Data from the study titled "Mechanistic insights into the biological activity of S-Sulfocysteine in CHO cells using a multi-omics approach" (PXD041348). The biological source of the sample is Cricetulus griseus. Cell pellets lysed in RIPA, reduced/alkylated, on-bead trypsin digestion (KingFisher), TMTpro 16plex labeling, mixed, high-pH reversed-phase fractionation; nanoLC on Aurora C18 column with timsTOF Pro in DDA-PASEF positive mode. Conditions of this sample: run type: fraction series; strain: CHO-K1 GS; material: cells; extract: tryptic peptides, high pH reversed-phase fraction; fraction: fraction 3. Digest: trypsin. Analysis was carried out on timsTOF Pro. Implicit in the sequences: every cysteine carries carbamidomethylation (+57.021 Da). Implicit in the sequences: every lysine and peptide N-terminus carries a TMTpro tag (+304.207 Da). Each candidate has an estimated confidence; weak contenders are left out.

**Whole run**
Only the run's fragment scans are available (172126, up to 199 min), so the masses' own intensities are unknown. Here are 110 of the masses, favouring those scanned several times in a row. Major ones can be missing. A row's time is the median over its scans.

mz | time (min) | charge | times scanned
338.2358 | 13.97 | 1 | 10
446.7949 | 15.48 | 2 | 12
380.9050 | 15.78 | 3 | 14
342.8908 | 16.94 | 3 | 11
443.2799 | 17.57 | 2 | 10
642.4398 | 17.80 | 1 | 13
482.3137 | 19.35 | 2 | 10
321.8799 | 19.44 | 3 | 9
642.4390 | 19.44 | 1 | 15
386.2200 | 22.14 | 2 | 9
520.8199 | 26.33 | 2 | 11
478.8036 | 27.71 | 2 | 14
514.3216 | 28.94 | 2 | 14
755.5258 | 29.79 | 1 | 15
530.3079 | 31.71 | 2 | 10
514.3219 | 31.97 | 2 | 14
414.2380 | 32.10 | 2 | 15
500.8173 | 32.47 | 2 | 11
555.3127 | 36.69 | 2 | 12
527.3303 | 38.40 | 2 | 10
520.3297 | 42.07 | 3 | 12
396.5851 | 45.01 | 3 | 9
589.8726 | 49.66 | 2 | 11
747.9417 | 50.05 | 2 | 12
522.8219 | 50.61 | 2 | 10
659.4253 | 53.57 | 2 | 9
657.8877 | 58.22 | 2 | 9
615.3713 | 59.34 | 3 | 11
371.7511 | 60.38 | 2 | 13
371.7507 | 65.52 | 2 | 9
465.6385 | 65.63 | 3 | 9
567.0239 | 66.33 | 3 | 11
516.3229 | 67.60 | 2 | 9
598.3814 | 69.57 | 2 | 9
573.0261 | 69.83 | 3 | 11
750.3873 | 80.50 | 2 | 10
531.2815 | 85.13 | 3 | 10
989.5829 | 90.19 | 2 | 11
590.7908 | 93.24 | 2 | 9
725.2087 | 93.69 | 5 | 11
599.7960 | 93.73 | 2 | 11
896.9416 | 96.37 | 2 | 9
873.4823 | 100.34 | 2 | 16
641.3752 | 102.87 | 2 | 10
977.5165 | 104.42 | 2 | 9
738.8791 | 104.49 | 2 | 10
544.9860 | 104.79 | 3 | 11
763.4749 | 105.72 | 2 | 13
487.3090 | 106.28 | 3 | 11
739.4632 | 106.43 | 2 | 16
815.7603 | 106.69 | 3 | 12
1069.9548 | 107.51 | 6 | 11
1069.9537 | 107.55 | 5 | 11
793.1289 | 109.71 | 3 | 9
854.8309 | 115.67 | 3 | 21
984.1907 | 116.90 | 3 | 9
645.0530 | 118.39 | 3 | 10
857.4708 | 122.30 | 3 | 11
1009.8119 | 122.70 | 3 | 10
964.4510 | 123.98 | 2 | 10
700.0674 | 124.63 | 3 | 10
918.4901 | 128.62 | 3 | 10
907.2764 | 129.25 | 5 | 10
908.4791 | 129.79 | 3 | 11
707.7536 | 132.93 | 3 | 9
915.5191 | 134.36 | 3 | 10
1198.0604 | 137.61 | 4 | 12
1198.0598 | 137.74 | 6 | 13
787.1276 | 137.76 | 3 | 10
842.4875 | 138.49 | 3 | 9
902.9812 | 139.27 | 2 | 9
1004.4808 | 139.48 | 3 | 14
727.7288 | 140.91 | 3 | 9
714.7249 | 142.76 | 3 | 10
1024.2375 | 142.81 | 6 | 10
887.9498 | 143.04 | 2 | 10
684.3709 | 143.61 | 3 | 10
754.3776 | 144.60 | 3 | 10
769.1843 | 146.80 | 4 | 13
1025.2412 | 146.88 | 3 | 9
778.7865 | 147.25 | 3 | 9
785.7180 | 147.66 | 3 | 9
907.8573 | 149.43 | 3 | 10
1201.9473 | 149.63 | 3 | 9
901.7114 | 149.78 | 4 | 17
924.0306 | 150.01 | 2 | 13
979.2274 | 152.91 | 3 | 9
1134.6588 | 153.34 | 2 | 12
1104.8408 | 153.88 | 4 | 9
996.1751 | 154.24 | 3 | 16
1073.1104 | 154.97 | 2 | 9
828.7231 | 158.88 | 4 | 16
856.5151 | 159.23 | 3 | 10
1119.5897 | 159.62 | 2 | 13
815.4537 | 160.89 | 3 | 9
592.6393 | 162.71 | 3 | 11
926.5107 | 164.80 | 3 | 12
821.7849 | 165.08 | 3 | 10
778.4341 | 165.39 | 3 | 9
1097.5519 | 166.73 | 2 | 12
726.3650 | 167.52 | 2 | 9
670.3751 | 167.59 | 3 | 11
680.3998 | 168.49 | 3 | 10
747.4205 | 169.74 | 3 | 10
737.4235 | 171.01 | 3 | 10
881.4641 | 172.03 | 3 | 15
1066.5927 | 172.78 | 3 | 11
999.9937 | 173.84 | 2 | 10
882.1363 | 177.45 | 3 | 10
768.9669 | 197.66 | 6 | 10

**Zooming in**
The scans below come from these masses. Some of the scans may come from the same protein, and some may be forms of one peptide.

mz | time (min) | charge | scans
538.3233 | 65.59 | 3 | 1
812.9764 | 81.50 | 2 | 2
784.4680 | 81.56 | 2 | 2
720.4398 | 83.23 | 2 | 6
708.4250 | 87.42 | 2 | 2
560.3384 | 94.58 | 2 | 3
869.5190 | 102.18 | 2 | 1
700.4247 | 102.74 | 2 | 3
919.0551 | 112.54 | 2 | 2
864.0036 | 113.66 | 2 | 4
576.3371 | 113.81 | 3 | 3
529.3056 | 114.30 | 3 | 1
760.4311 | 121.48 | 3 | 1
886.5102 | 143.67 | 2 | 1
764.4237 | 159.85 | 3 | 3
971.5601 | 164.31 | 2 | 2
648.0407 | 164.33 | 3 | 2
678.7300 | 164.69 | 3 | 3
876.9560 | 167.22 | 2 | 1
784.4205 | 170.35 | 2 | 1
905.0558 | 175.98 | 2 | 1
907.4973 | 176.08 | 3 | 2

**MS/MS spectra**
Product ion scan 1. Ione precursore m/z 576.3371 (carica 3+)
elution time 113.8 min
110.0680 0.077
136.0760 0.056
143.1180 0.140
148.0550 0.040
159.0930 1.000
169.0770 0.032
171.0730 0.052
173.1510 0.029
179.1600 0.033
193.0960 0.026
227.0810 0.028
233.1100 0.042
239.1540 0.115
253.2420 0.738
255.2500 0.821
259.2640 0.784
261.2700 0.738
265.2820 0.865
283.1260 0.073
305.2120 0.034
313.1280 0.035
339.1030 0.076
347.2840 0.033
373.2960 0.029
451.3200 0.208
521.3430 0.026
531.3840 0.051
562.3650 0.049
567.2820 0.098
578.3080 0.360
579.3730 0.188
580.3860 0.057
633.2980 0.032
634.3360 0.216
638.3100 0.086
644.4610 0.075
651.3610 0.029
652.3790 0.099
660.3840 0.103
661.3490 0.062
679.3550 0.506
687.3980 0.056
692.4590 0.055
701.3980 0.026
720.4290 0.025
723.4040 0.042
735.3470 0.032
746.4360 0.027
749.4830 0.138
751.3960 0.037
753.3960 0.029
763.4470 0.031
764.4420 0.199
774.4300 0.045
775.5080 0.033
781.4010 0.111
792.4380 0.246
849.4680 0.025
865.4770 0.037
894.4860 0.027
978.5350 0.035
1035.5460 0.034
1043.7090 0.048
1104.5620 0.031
Ions assigned:
159.0930	immonium W
305.2120	cleaved tag
451.3200	y1
578.3080	b3
579.3730	y2
651.3610	a4
661.3490	b4-H2O
679.3550	b4
692.4590	y3
749.4830	y4
764.4420	a5
774.4300	b5-H2O
792.4380	b5
978.5350	b6
1035.5460	b7
Rank 1: SADTLWGIQK, probability 0.99

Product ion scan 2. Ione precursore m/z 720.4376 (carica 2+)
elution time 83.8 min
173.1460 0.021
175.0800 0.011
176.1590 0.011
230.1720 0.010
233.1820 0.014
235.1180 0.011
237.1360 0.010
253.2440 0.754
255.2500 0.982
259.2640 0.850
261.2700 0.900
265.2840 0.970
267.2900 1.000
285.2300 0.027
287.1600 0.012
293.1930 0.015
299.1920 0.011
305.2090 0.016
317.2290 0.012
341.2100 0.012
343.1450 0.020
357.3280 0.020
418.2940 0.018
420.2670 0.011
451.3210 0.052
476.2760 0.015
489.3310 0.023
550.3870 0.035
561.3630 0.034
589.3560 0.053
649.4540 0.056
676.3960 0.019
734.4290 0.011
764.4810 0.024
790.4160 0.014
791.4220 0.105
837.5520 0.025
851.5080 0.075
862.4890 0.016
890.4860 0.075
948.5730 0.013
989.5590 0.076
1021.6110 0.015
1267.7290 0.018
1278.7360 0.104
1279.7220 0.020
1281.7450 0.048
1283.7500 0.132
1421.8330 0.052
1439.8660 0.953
Ions assigned:
451.3210	y1
476.2760	b2
550.3870	y2
561.3630	a3
589.3560	b3
649.4540	y3
676.3960	b4
764.4810	y4
791.4220	b5
851.5080	y5
862.4890	a6
890.4860	b6
989.5590	b7
1021.6110	y7
1439.8660	precursor
Rank 1: NGISDVVK, probability 0.90

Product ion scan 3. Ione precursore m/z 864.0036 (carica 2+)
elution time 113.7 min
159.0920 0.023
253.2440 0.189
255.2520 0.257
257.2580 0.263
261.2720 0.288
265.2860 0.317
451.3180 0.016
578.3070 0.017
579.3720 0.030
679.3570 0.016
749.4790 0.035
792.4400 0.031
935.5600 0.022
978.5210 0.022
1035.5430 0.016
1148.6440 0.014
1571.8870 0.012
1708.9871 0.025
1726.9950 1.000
The same neutral mass as scan 1, in a different charge state and at about the same time. The peaks in common include scan 1's b3, b4, b5, b6, b7, y1, y2 and y4.
Ions assigned:
159.0920	immonium W
451.3180	y1
578.3070	b3
579.3720	y2
679.3570	b4
749.4790	y4
792.4400	b5
935.5600	y5
978.5210	b6
1035.5430	b7
1726.9950	precursor
Rank 1: SADTLWGIQK, probability 0.90

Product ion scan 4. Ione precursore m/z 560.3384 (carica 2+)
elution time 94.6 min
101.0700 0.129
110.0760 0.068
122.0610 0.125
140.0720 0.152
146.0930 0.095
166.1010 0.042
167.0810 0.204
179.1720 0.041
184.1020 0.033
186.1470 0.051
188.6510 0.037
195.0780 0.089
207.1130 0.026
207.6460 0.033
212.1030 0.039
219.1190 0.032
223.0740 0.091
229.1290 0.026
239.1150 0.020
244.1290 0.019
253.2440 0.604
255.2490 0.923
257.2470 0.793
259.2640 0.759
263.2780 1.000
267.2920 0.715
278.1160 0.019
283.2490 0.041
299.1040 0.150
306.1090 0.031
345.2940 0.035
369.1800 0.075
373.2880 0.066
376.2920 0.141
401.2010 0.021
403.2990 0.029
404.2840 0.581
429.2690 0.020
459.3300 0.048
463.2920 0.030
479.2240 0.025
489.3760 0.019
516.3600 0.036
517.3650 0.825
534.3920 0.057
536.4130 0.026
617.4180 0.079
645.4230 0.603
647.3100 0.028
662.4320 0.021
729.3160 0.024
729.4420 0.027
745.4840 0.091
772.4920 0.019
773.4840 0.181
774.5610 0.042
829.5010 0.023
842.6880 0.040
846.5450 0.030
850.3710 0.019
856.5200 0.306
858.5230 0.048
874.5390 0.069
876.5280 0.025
Ions assigned: no assignments
Rank 1: unidentified

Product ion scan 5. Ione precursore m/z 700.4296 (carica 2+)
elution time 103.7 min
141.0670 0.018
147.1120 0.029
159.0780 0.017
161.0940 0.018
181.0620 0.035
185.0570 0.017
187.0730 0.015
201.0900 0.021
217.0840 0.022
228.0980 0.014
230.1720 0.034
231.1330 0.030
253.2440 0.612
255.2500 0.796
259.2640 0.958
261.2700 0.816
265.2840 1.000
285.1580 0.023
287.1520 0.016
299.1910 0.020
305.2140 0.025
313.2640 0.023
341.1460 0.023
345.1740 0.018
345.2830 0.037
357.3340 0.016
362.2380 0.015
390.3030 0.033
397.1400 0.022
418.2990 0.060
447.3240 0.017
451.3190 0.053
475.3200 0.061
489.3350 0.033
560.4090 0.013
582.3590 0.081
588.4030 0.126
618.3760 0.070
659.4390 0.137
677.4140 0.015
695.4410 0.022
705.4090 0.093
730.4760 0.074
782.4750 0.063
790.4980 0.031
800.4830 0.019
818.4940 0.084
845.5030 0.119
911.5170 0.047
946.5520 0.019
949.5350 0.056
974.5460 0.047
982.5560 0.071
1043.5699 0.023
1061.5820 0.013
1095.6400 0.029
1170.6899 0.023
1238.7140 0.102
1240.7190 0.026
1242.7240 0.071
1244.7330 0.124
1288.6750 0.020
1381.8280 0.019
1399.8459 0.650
Ions assigned:
305.2140	cleaved tag
390.3030	a1
418.2990	b1
451.3190	y1
489.3350	b2
582.3590	y2
618.3760	b3
677.4140	a4
695.4410	y3
705.4090	b4
782.4750	y4
790.4980	a5
800.4830	b5-H2O
818.4940	b5
911.5170	y5
949.5350	b6
982.5560	y6
1399.8459	precursor
Rank 1: LAESIMK, probability 0.90

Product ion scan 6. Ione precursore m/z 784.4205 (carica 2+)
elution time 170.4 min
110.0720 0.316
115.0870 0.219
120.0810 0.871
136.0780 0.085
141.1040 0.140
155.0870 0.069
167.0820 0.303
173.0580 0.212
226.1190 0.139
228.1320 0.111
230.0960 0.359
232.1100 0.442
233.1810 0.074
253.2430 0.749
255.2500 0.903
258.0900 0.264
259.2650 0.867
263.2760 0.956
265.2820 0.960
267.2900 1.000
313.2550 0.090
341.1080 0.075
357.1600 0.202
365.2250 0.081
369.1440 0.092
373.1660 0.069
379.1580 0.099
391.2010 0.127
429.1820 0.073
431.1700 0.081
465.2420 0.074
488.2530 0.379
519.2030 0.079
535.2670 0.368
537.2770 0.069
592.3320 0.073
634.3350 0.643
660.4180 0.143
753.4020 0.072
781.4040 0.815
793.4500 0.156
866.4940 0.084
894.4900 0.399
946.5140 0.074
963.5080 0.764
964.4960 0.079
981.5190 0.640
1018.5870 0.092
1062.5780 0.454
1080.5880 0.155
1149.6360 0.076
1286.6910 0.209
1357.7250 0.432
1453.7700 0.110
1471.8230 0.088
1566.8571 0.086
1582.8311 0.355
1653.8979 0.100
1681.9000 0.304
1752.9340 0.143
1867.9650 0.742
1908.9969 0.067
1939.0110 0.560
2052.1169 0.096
Ions assigned:
120.0810	immonium F
357.1600	int(VPC)
391.2010	y3
488.2530	y4
535.2670	b2
634.3350	b3
781.4040	b4
866.4940	a5
894.4900	b5
963.5080	b6-H2O
981.5190	b6
1062.5780	b7-H2O
1080.5880	b7
Rank 1: DDVFLSVPCVL, probability 0.99

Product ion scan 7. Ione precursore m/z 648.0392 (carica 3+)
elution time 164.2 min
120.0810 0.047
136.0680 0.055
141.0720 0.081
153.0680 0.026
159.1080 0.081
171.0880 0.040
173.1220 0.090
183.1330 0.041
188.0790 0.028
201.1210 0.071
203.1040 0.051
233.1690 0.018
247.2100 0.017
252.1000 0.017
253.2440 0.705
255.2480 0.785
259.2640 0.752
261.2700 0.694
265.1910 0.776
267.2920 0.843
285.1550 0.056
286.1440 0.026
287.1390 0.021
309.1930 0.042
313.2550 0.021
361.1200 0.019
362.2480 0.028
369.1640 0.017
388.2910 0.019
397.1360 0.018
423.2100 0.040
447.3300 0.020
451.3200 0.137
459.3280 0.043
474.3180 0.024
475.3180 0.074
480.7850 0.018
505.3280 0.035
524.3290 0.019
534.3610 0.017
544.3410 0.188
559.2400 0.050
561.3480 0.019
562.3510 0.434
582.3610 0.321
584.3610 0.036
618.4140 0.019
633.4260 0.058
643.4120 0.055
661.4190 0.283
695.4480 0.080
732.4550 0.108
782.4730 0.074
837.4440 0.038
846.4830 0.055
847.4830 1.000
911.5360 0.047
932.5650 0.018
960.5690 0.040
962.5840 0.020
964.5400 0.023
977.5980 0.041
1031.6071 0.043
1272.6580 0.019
Compared with scan 5, this peptide measures about 542.25 Da heavier. Recurring here: that scan's y1, y2, y3 and y4. Moved by the same mass: that scan's b1 to 960.5690 (b7 here), b2 to 1031.6071 (b8 here).
Ions assigned:
447.3300	a2
451.3200	y1
475.3180	b2
534.3610	a3
544.3410	b3-H2O
562.3510	b3
582.3610	y2
633.4260	a4
643.4120	b4-H2O
661.4190	b4
695.4480	y3
732.4550	b5
782.4730	y4
847.4830	b6
960.5690	b7
964.5400	y6-H2O
1031.6071	b8
Rank 1: GLSVADLAESIMK, probability 0.99

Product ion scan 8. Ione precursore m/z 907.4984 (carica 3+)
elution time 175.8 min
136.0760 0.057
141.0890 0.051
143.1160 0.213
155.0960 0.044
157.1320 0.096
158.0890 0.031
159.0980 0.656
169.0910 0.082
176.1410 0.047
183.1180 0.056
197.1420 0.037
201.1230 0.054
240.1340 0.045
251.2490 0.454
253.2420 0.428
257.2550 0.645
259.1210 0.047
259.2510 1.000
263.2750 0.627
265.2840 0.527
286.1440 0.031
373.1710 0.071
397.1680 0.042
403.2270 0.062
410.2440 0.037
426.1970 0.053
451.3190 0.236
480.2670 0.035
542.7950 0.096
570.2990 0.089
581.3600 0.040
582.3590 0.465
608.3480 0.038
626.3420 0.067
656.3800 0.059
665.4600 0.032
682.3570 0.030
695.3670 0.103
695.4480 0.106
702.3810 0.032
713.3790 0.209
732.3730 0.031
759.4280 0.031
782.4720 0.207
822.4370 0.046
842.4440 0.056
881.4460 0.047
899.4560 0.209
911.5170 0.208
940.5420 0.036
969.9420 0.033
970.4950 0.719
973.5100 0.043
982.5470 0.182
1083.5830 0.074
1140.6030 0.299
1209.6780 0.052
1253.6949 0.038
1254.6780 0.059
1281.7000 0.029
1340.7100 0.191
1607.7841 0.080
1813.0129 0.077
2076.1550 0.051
Compared with scan 7, this peptide measures about 778.38 Da heavier. The peaks in common include scan 7's y1, y2, y3 and y4. Shifted by that mass: that scan's b2 to 1253.6949 (b9 here), b3 to 1340.7100 (b10 here).
Ions assigned:
136.0760	immonium Y
373.1710	int(SVAD)
451.3190	y1
582.3590	y2
626.3420	b3
695.3670	b4-H2O
695.4480	y3
713.3790	b4
782.4720	y4
881.4460	b5-H2O
899.4560	b5
911.5170	y5
970.4950	b6
982.5470	y6
1083.5830	b7
1140.6030	b8
1253.6949	b9
1281.7000	y9
1340.7100	b10
Rank 1: GYTSWAIGLSVADLAESIMK, probability 0.99

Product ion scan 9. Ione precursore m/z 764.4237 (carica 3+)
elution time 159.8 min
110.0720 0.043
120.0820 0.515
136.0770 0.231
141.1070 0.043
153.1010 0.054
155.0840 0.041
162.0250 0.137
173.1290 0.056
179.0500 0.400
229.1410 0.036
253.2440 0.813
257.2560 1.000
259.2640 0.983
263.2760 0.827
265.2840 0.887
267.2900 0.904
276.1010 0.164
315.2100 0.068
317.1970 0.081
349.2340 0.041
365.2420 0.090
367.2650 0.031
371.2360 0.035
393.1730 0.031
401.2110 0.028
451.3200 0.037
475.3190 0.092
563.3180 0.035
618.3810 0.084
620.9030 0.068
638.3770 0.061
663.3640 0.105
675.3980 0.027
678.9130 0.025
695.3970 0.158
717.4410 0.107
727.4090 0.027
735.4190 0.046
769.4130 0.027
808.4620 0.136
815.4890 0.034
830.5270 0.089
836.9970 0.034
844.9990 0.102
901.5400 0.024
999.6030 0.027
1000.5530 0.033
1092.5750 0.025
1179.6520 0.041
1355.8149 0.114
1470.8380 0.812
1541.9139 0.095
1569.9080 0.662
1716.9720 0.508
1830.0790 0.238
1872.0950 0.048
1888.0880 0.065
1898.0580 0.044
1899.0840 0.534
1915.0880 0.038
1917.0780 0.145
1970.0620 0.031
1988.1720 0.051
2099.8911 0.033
Ions assigned:
120.0820	immonium F
136.0770	immonium Y
179.0500	y1
276.1010	y2
475.3190	b2
620.9030	b6++
638.3770	b3
663.3640	int(KDD)
695.3970	b4
727.4090	b8-NH3++
1355.8149	b7
1470.8380	b8
1541.9139	a9
1569.9080	b9
1716.9720	b10
1830.0790	b11
1899.0840	b12-H2O
1917.0780	b12
Rank 1: GLYGIKDDVFLSVPC, probability 0.99

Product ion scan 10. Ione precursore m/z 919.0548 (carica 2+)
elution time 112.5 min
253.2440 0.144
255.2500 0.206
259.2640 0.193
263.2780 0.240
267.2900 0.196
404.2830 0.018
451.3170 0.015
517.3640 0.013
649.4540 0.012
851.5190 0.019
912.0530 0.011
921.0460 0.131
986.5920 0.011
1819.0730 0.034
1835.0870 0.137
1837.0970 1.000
Compared with scan 2, the neutral mass is about 397.23 Da heavier. Recurring here: that scan's y1, y3 and y5. Shifted by that mass: that scan's b3 to 986.5920 (b7 here).
Ions assigned:
404.2830	b1
451.3170	y1
517.3640	b2
649.4540	y3
851.5190	y5
986.5920	b7
1837.0970	precursor
Rank 1: VLGQNGISDVVK, probability 0.90

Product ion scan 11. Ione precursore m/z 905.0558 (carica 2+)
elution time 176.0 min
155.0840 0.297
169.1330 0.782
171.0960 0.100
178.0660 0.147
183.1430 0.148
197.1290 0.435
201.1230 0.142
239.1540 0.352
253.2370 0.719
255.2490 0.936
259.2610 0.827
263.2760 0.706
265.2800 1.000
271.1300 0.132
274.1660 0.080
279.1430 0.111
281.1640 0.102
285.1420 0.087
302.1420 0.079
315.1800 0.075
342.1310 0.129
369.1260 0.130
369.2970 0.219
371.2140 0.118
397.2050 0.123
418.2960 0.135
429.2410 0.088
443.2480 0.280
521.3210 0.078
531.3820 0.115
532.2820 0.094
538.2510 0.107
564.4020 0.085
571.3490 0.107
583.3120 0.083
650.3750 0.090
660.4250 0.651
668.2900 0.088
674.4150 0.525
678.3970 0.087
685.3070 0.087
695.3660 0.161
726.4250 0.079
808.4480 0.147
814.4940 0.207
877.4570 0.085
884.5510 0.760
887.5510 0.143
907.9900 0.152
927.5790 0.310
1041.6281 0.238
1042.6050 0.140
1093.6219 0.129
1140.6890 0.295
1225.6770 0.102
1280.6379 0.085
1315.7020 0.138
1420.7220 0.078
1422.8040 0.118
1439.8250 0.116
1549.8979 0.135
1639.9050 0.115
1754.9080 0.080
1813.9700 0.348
Ions assigned:
418.2960	b1
443.2480	y4
531.3820	b2
660.4250	b3
814.4940	b5
927.5790	b6
1041.6281	b7
1140.6890	b8
Rank 1: ILEPGLNVLIPVLD, probability 0.99

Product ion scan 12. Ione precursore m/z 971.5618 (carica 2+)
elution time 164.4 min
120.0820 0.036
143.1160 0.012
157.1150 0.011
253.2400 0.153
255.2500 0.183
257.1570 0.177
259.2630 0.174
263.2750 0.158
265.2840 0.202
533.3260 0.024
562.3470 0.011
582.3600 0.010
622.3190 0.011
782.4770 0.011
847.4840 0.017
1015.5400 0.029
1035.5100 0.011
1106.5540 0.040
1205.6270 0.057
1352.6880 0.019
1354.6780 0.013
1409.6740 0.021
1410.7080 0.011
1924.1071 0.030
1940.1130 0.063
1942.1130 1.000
The same neutral mass as scan 7, at another charge and at about the same time. Recurring here: that scan's b3, b6, y2 and y4.
Ions assigned:
562.3470	b3
582.3600	y2
782.4770	y4
847.4840	b6
1942.1130	precursor
Rank 1: GLSVADLAESIMK, probability 0.80; or anything else, probability 0.20

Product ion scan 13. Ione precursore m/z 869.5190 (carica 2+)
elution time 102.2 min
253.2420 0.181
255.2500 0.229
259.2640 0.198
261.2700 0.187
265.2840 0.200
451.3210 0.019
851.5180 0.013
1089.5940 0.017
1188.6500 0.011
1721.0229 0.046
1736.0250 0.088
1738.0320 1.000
Compared with scan 2, this peptide measures about 298.16 Da heavier. Shared peaks include scan 2's y1 and y5. Shifted by that mass: that scan's b5 to 1089.5940 (b8 here), b6 to 1188.6500 (b9 here).
Ions assigned:
451.3210	y1
851.5180	y5
1089.5940	b8
1188.6500	b9
1738.0320	precursor
Rank 1: LGQNGISDVVK, probability 0.90

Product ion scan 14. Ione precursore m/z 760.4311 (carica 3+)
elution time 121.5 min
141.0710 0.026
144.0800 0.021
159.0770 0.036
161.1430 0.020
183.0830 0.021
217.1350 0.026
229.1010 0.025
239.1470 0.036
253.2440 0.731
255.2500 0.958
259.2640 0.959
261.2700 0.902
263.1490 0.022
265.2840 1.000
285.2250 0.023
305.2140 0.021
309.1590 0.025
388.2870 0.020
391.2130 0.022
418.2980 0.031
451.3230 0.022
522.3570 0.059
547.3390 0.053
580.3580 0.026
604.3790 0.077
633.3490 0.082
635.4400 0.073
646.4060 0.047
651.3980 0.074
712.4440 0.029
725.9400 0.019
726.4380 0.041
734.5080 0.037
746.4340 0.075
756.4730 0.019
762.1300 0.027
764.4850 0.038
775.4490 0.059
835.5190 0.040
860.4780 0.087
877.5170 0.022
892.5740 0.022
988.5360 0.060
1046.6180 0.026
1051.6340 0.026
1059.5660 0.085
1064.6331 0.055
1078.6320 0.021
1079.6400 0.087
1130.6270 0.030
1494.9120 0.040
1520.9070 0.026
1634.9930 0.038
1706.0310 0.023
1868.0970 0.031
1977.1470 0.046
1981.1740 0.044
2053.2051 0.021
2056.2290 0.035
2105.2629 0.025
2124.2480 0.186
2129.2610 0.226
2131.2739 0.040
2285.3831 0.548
Ions assigned:
305.2140	cleaved tag
451.3230	y1
522.3570	y2
633.3490	b3
635.4400	y3
734.5080	y4
746.4340	b4
860.4780	b5
892.5740	y6
988.5360	b6
1059.5660	b7
Rank 1: AEQINQAAGEASAVLAK, probability 0.90

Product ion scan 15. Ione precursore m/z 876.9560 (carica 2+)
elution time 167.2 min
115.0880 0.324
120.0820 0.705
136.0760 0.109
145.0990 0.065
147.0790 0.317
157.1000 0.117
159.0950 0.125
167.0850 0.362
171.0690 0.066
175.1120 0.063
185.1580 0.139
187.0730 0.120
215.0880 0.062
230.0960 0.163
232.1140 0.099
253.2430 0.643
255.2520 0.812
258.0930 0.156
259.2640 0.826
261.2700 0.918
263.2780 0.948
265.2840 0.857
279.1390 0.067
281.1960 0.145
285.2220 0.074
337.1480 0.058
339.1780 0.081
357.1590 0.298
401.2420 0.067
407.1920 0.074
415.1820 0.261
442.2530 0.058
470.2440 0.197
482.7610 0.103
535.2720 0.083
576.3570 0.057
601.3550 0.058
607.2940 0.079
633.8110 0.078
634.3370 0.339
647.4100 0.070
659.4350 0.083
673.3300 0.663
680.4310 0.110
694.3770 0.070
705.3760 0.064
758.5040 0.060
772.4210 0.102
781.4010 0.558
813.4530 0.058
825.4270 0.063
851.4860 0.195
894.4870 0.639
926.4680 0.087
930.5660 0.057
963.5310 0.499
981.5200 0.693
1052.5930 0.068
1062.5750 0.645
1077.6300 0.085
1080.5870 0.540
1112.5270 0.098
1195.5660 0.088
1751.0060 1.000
Relative to scan 6, the neutral mass is about 185.07 Da heavier. Shared peaks include that scan's b2, b3, b4, b5, b6 and b7. Moved by the same mass: that scan's y4 to 673.3300 (y6 here).
Ions assigned:
120.0820	immonium F
147.0790	y1
187.0730	y2-NH3
357.1590	int(VPC)
470.2440	int(PCVL)
535.2720	b2
634.3370	b3
673.3300	y6
781.4010	b4
894.4870	b5
981.5200	b6
1052.5930	a7
1062.5750	b7-H2O
1080.5870	b7
Rank 1: DDVFLSVPCVLGQ, probability 0.99

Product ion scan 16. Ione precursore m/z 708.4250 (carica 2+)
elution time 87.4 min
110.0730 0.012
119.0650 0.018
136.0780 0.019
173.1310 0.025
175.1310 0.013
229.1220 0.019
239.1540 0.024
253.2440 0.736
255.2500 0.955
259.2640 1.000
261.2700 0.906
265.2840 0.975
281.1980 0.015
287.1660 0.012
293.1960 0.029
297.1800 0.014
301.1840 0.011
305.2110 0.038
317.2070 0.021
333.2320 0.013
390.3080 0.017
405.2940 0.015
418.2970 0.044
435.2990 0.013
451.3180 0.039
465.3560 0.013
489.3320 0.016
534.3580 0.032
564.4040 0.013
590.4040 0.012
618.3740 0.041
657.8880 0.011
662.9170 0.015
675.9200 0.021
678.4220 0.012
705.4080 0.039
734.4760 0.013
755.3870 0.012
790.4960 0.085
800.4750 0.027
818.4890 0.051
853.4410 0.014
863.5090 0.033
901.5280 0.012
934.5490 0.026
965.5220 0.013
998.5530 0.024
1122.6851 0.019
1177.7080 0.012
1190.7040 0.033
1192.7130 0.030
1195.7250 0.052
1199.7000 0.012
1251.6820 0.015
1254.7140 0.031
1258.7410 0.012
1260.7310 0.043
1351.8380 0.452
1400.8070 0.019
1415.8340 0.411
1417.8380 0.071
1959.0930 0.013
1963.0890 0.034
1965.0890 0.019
Compared with scan 5, this peptide measures about 15.99 Da heavier. Recurring here: that scan's b1, b2, b3, b4, b5 and y1. Shifted by that mass: scan 5's b6 to 965.5220, y6 to 998.5530.
Ions assigned:
305.2110	cleaved tag
418.2970	b1
451.3180	y1
489.3320	b2
534.3580	y2-CH4SO
618.3740	b3
705.4080	b4
790.4960	a5
800.4750	b5-H2O
818.4890	b5
863.5090	y5-CH4SO
901.5280	b6-CH4SO
934.5490	y6-CH4SO
965.5220	b6
998.5530	y6
1415.8340	precursor
Rank 1: LAESIM[Oxidation]K, probability 0.80; or anything else, probability 0.20

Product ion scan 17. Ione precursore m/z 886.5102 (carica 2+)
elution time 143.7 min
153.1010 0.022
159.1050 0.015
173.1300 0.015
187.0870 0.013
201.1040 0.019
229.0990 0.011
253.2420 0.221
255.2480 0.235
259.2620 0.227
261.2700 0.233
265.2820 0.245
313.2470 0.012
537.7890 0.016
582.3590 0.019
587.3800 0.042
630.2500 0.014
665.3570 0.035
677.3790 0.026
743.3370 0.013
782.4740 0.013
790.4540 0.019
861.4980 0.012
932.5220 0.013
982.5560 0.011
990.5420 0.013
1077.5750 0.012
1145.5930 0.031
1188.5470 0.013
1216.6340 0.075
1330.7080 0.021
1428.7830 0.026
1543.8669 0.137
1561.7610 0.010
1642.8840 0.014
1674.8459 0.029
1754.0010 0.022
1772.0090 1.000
Relative to scan 7, this peptide measures about 170.09 Da lighter. The peaks in common include scan 7's y2 and y4. Shifted by that mass: scan 7's b6 to 677.3790 (b4 here), b8 to 861.4980 (b6 here).
Ions assigned:
582.3590	y2
677.3790	b4
782.4740	y4
790.4540	b5
861.4980	b6
982.5560	y6
990.5420	b7
1077.5750	b8
1772.0090	precursor
Rank 1: SVADLAESIMK, probability 0.90

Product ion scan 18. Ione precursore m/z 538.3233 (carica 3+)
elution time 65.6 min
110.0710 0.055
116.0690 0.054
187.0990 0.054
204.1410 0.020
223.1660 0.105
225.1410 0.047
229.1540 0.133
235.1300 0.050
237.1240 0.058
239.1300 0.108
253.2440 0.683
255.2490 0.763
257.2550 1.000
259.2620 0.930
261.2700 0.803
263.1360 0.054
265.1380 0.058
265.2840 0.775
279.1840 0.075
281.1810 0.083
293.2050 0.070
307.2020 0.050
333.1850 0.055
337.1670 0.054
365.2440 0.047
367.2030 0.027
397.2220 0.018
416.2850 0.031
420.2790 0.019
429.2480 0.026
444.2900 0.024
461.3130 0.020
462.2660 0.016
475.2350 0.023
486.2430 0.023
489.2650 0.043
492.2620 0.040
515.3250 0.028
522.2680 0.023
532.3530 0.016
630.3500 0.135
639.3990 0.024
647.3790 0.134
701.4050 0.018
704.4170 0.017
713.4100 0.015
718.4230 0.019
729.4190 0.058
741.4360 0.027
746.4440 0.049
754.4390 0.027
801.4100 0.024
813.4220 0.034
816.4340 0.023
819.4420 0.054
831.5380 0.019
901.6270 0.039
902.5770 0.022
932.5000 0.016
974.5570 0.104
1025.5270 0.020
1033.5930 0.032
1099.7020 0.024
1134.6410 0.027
Ions assigned:
461.3130	b1
515.3250	b2-NH3
532.3530	b2
630.3500	b3-NH3
639.3990	y3
647.3790	b3
729.4190	b4-NH3
746.4440	b4
974.5570	b6
1134.6410	y8-H2O
Rank 1: RADVLDSTK, probability 0.90

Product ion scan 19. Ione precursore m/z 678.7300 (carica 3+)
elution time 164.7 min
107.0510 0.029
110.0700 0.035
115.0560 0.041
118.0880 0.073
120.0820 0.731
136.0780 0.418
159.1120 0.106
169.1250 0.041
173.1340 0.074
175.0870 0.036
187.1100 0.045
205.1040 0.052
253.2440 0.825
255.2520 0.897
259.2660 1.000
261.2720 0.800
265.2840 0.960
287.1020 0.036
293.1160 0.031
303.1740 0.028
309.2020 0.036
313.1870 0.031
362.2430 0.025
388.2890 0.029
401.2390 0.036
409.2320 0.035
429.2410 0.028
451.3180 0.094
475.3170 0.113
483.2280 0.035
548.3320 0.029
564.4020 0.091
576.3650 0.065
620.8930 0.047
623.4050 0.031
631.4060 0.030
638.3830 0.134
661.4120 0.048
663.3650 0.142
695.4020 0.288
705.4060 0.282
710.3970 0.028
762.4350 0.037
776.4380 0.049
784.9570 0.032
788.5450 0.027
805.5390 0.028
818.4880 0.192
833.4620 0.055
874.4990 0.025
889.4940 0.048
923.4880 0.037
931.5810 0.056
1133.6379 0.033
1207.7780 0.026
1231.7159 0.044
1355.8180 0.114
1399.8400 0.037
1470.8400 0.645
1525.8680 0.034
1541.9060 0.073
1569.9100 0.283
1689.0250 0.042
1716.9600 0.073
Compared with scan 9, this peptide measures about 257.08 Da lighter. Recurring here: that scan's b2, b3, b4, b6++, b7, b8, b9 and b10.
Ions assigned:
118.0880	y1
120.0820	immonium F
136.0780	immonium Y
187.1100	y2-H2O
362.2430	b1
475.3170	b2
620.8930	b6++
638.3830	b3
663.3650	int(KDD)
695.4020	b4
762.4350	int(KDDV)
1355.8180	b7
1470.8400	b8
1541.9060	a9
1569.9100	b9
1716.9600	b10
Rank 1: GLYGIKDDVFLSV, probability 0.99

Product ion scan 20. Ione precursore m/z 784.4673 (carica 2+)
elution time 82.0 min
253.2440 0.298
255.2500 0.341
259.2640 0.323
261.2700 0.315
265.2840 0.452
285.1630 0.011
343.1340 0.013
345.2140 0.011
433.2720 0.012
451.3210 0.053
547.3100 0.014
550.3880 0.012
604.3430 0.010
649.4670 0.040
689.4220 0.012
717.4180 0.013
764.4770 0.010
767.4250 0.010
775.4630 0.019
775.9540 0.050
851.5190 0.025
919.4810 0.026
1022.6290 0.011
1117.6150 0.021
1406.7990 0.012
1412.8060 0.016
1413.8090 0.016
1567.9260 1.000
Against scan 2, this peptide measures about 128.06 Da heavier. The peaks in common include that scan's y1, y2, y3, y4 and y5. Moved by the same mass: scan 2's b2 to 604.3430 (b3 here), b3 to 717.4180 (b4 here), b5 to 919.4810 (b6 here), b7 to 1117.6150 (b8 here).
Ions assigned:
433.2720	b1
451.3210	y1
547.3100	b2
550.3880	y2
604.3430	b3
649.4670	y3
689.4220	a4
717.4180	b4
764.4770	y4
775.4630	precursor-H2O++
775.9540	precursor-NH3++
851.5190	y5
919.4810	b6
1117.6150	b8
1567.9260	precursor
Rank 1: QNGISDVVK, probability 0.90

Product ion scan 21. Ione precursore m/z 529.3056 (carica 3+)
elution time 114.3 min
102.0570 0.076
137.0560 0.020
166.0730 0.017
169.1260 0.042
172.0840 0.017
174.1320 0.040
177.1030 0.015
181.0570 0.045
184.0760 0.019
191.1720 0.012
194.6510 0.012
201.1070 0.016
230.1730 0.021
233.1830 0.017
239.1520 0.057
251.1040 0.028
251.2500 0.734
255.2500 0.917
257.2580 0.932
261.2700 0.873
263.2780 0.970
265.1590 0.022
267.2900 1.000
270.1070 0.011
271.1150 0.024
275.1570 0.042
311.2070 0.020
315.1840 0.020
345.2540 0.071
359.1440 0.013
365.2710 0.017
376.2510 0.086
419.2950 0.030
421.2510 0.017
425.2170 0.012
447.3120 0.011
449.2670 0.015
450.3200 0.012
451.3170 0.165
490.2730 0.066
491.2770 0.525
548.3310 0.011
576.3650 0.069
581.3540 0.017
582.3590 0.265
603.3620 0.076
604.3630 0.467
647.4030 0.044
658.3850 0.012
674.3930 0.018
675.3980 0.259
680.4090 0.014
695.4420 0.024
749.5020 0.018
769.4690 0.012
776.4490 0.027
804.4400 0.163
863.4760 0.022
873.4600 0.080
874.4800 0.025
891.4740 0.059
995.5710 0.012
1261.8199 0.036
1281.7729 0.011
Against scan 5, the neutral mass is about 186.05 Da heavier. Recurring here: that scan's y1, y2 and y3. Shifted by that mass: that scan's b1 to 604.3630 (b3 here), b2 to 675.3980 (b4 here), b3 to 804.4400 (b5 here), b4 to 891.4740 (b6 here).
Ions assigned:
376.2510	b1
451.3170	y1
491.2770	b2
576.3650	a3
582.3590	y2
604.3630	b3
647.4030	a4
675.3980	b4
695.4420	y3
776.4490	a5
804.4400	b5
863.4760	a6
873.4600	b6-H2O
891.4740	b6
Rank 1: ADLAESIMK, probability 0.99

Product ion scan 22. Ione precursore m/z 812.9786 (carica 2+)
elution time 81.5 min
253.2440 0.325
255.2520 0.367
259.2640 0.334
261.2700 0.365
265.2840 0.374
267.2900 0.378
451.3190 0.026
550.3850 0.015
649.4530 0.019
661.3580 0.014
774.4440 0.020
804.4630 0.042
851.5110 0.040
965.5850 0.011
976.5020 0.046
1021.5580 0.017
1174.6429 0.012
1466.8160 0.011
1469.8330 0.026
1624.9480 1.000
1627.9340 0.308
Against scan 20, the neutral mass is about 57.02 Da heavier. Recurring here: scan 20's y1, y2, y3 and y5. Shifted by that mass: scan 20's b3 to 661.3580 (b4 here), b4 to 774.4440 (b5 here), b6 to 976.5020 (b7 here), b8 to 1174.6429 (b9 here).
Ions assigned:
451.3190	y1
550.3850	y2
649.4530	y3
661.3580	b4
774.4440	b5
804.4630	precursor-NH3++
851.5110	y5
976.5020	b7
1174.6429	b9
1624.9480	precursor
Rank 1: GQNGISDVVK, probability 0.90

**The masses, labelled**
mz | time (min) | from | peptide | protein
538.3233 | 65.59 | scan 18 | RADVLDSTK | Cytochrome b-c1 complex subunit Rieske, mitochondrial (A0A8C2LKR8)
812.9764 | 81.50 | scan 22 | GQNGISDVVK | L-lactate dehydrogenase (G3I255)
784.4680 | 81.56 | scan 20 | QNGISDVVK | L-lactate dehydrogenase (G3I255)
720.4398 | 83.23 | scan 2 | NGISDVVK | L-lactate dehydrogenase (G3I255)
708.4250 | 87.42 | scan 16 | LAESIM[Oxidation]K (uncertain) | L-lactate dehydrogenase (G3I255), if the peptide is right
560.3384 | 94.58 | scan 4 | unknown | -
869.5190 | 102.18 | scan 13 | LGQNGISDVVK | L-lactate dehydrogenase (G3I255)
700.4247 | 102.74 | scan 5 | LAESIMK | L-lactate dehydrogenase (G3I255)
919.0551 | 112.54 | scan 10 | VLGQNGISDVVK | L-lactate dehydrogenase (G3I255)
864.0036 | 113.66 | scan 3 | SADTLWGIQK | L-lactate dehydrogenase (G3I255)
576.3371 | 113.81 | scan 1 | SADTLWGIQK | L-lactate dehydrogenase (G3I255)
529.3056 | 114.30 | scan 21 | ADLAESIMK | L-lactate dehydrogenase (G3I255)
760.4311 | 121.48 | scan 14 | AEQINQAAGEASAVLAK | Stoml2
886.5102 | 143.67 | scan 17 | SVADLAESIMK | L-lactate dehydrogenase (G3I255)
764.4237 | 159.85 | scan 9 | GLYGIKDDVFLSVPC | L-lactate dehydrogenase (G3I255)
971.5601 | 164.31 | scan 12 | GLSVADLAESIMK (uncertain) | L-lactate dehydrogenase (G3I255), if the peptide is right
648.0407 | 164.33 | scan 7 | GLSVADLAESIMK | L-lactate dehydrogenase (G3I255)
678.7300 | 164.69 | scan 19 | GLYGIKDDVFLSV | L-lactate dehydrogenase (G3I255)
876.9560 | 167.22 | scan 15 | DDVFLSVPCVLGQ | L-lactate dehydrogenase (G3I255)
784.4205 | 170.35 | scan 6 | DDVFLSVPCVL | L-lactate dehydrogenase (G3I255)
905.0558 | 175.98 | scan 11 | ILEPGLNVLIPVLD | Stoml2
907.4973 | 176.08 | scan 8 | GYTSWAIGLSVADLAESIMK | L-lactate dehydrogenase (G3I255)

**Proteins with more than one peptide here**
- Scans 1, 2, 3, 5, 6, 7, 8, 9, 10, 13, 15, 17, 19, 20, 21 and 22: 15 peptides of L-lactate dehydrogenase (I79_017480, G3I255). These scans cover residues 296-315, 329-355 and 369-378 of its 382 residues. Scans 12 and 16 may belong here too.
- Scans 11 and 14: 2 peptides of Stomatin-like protein 2, mitochondrial (Stoml2, A0A9J7FG60). These scans cover residues 58-71 and 234-250 of its 353 residues.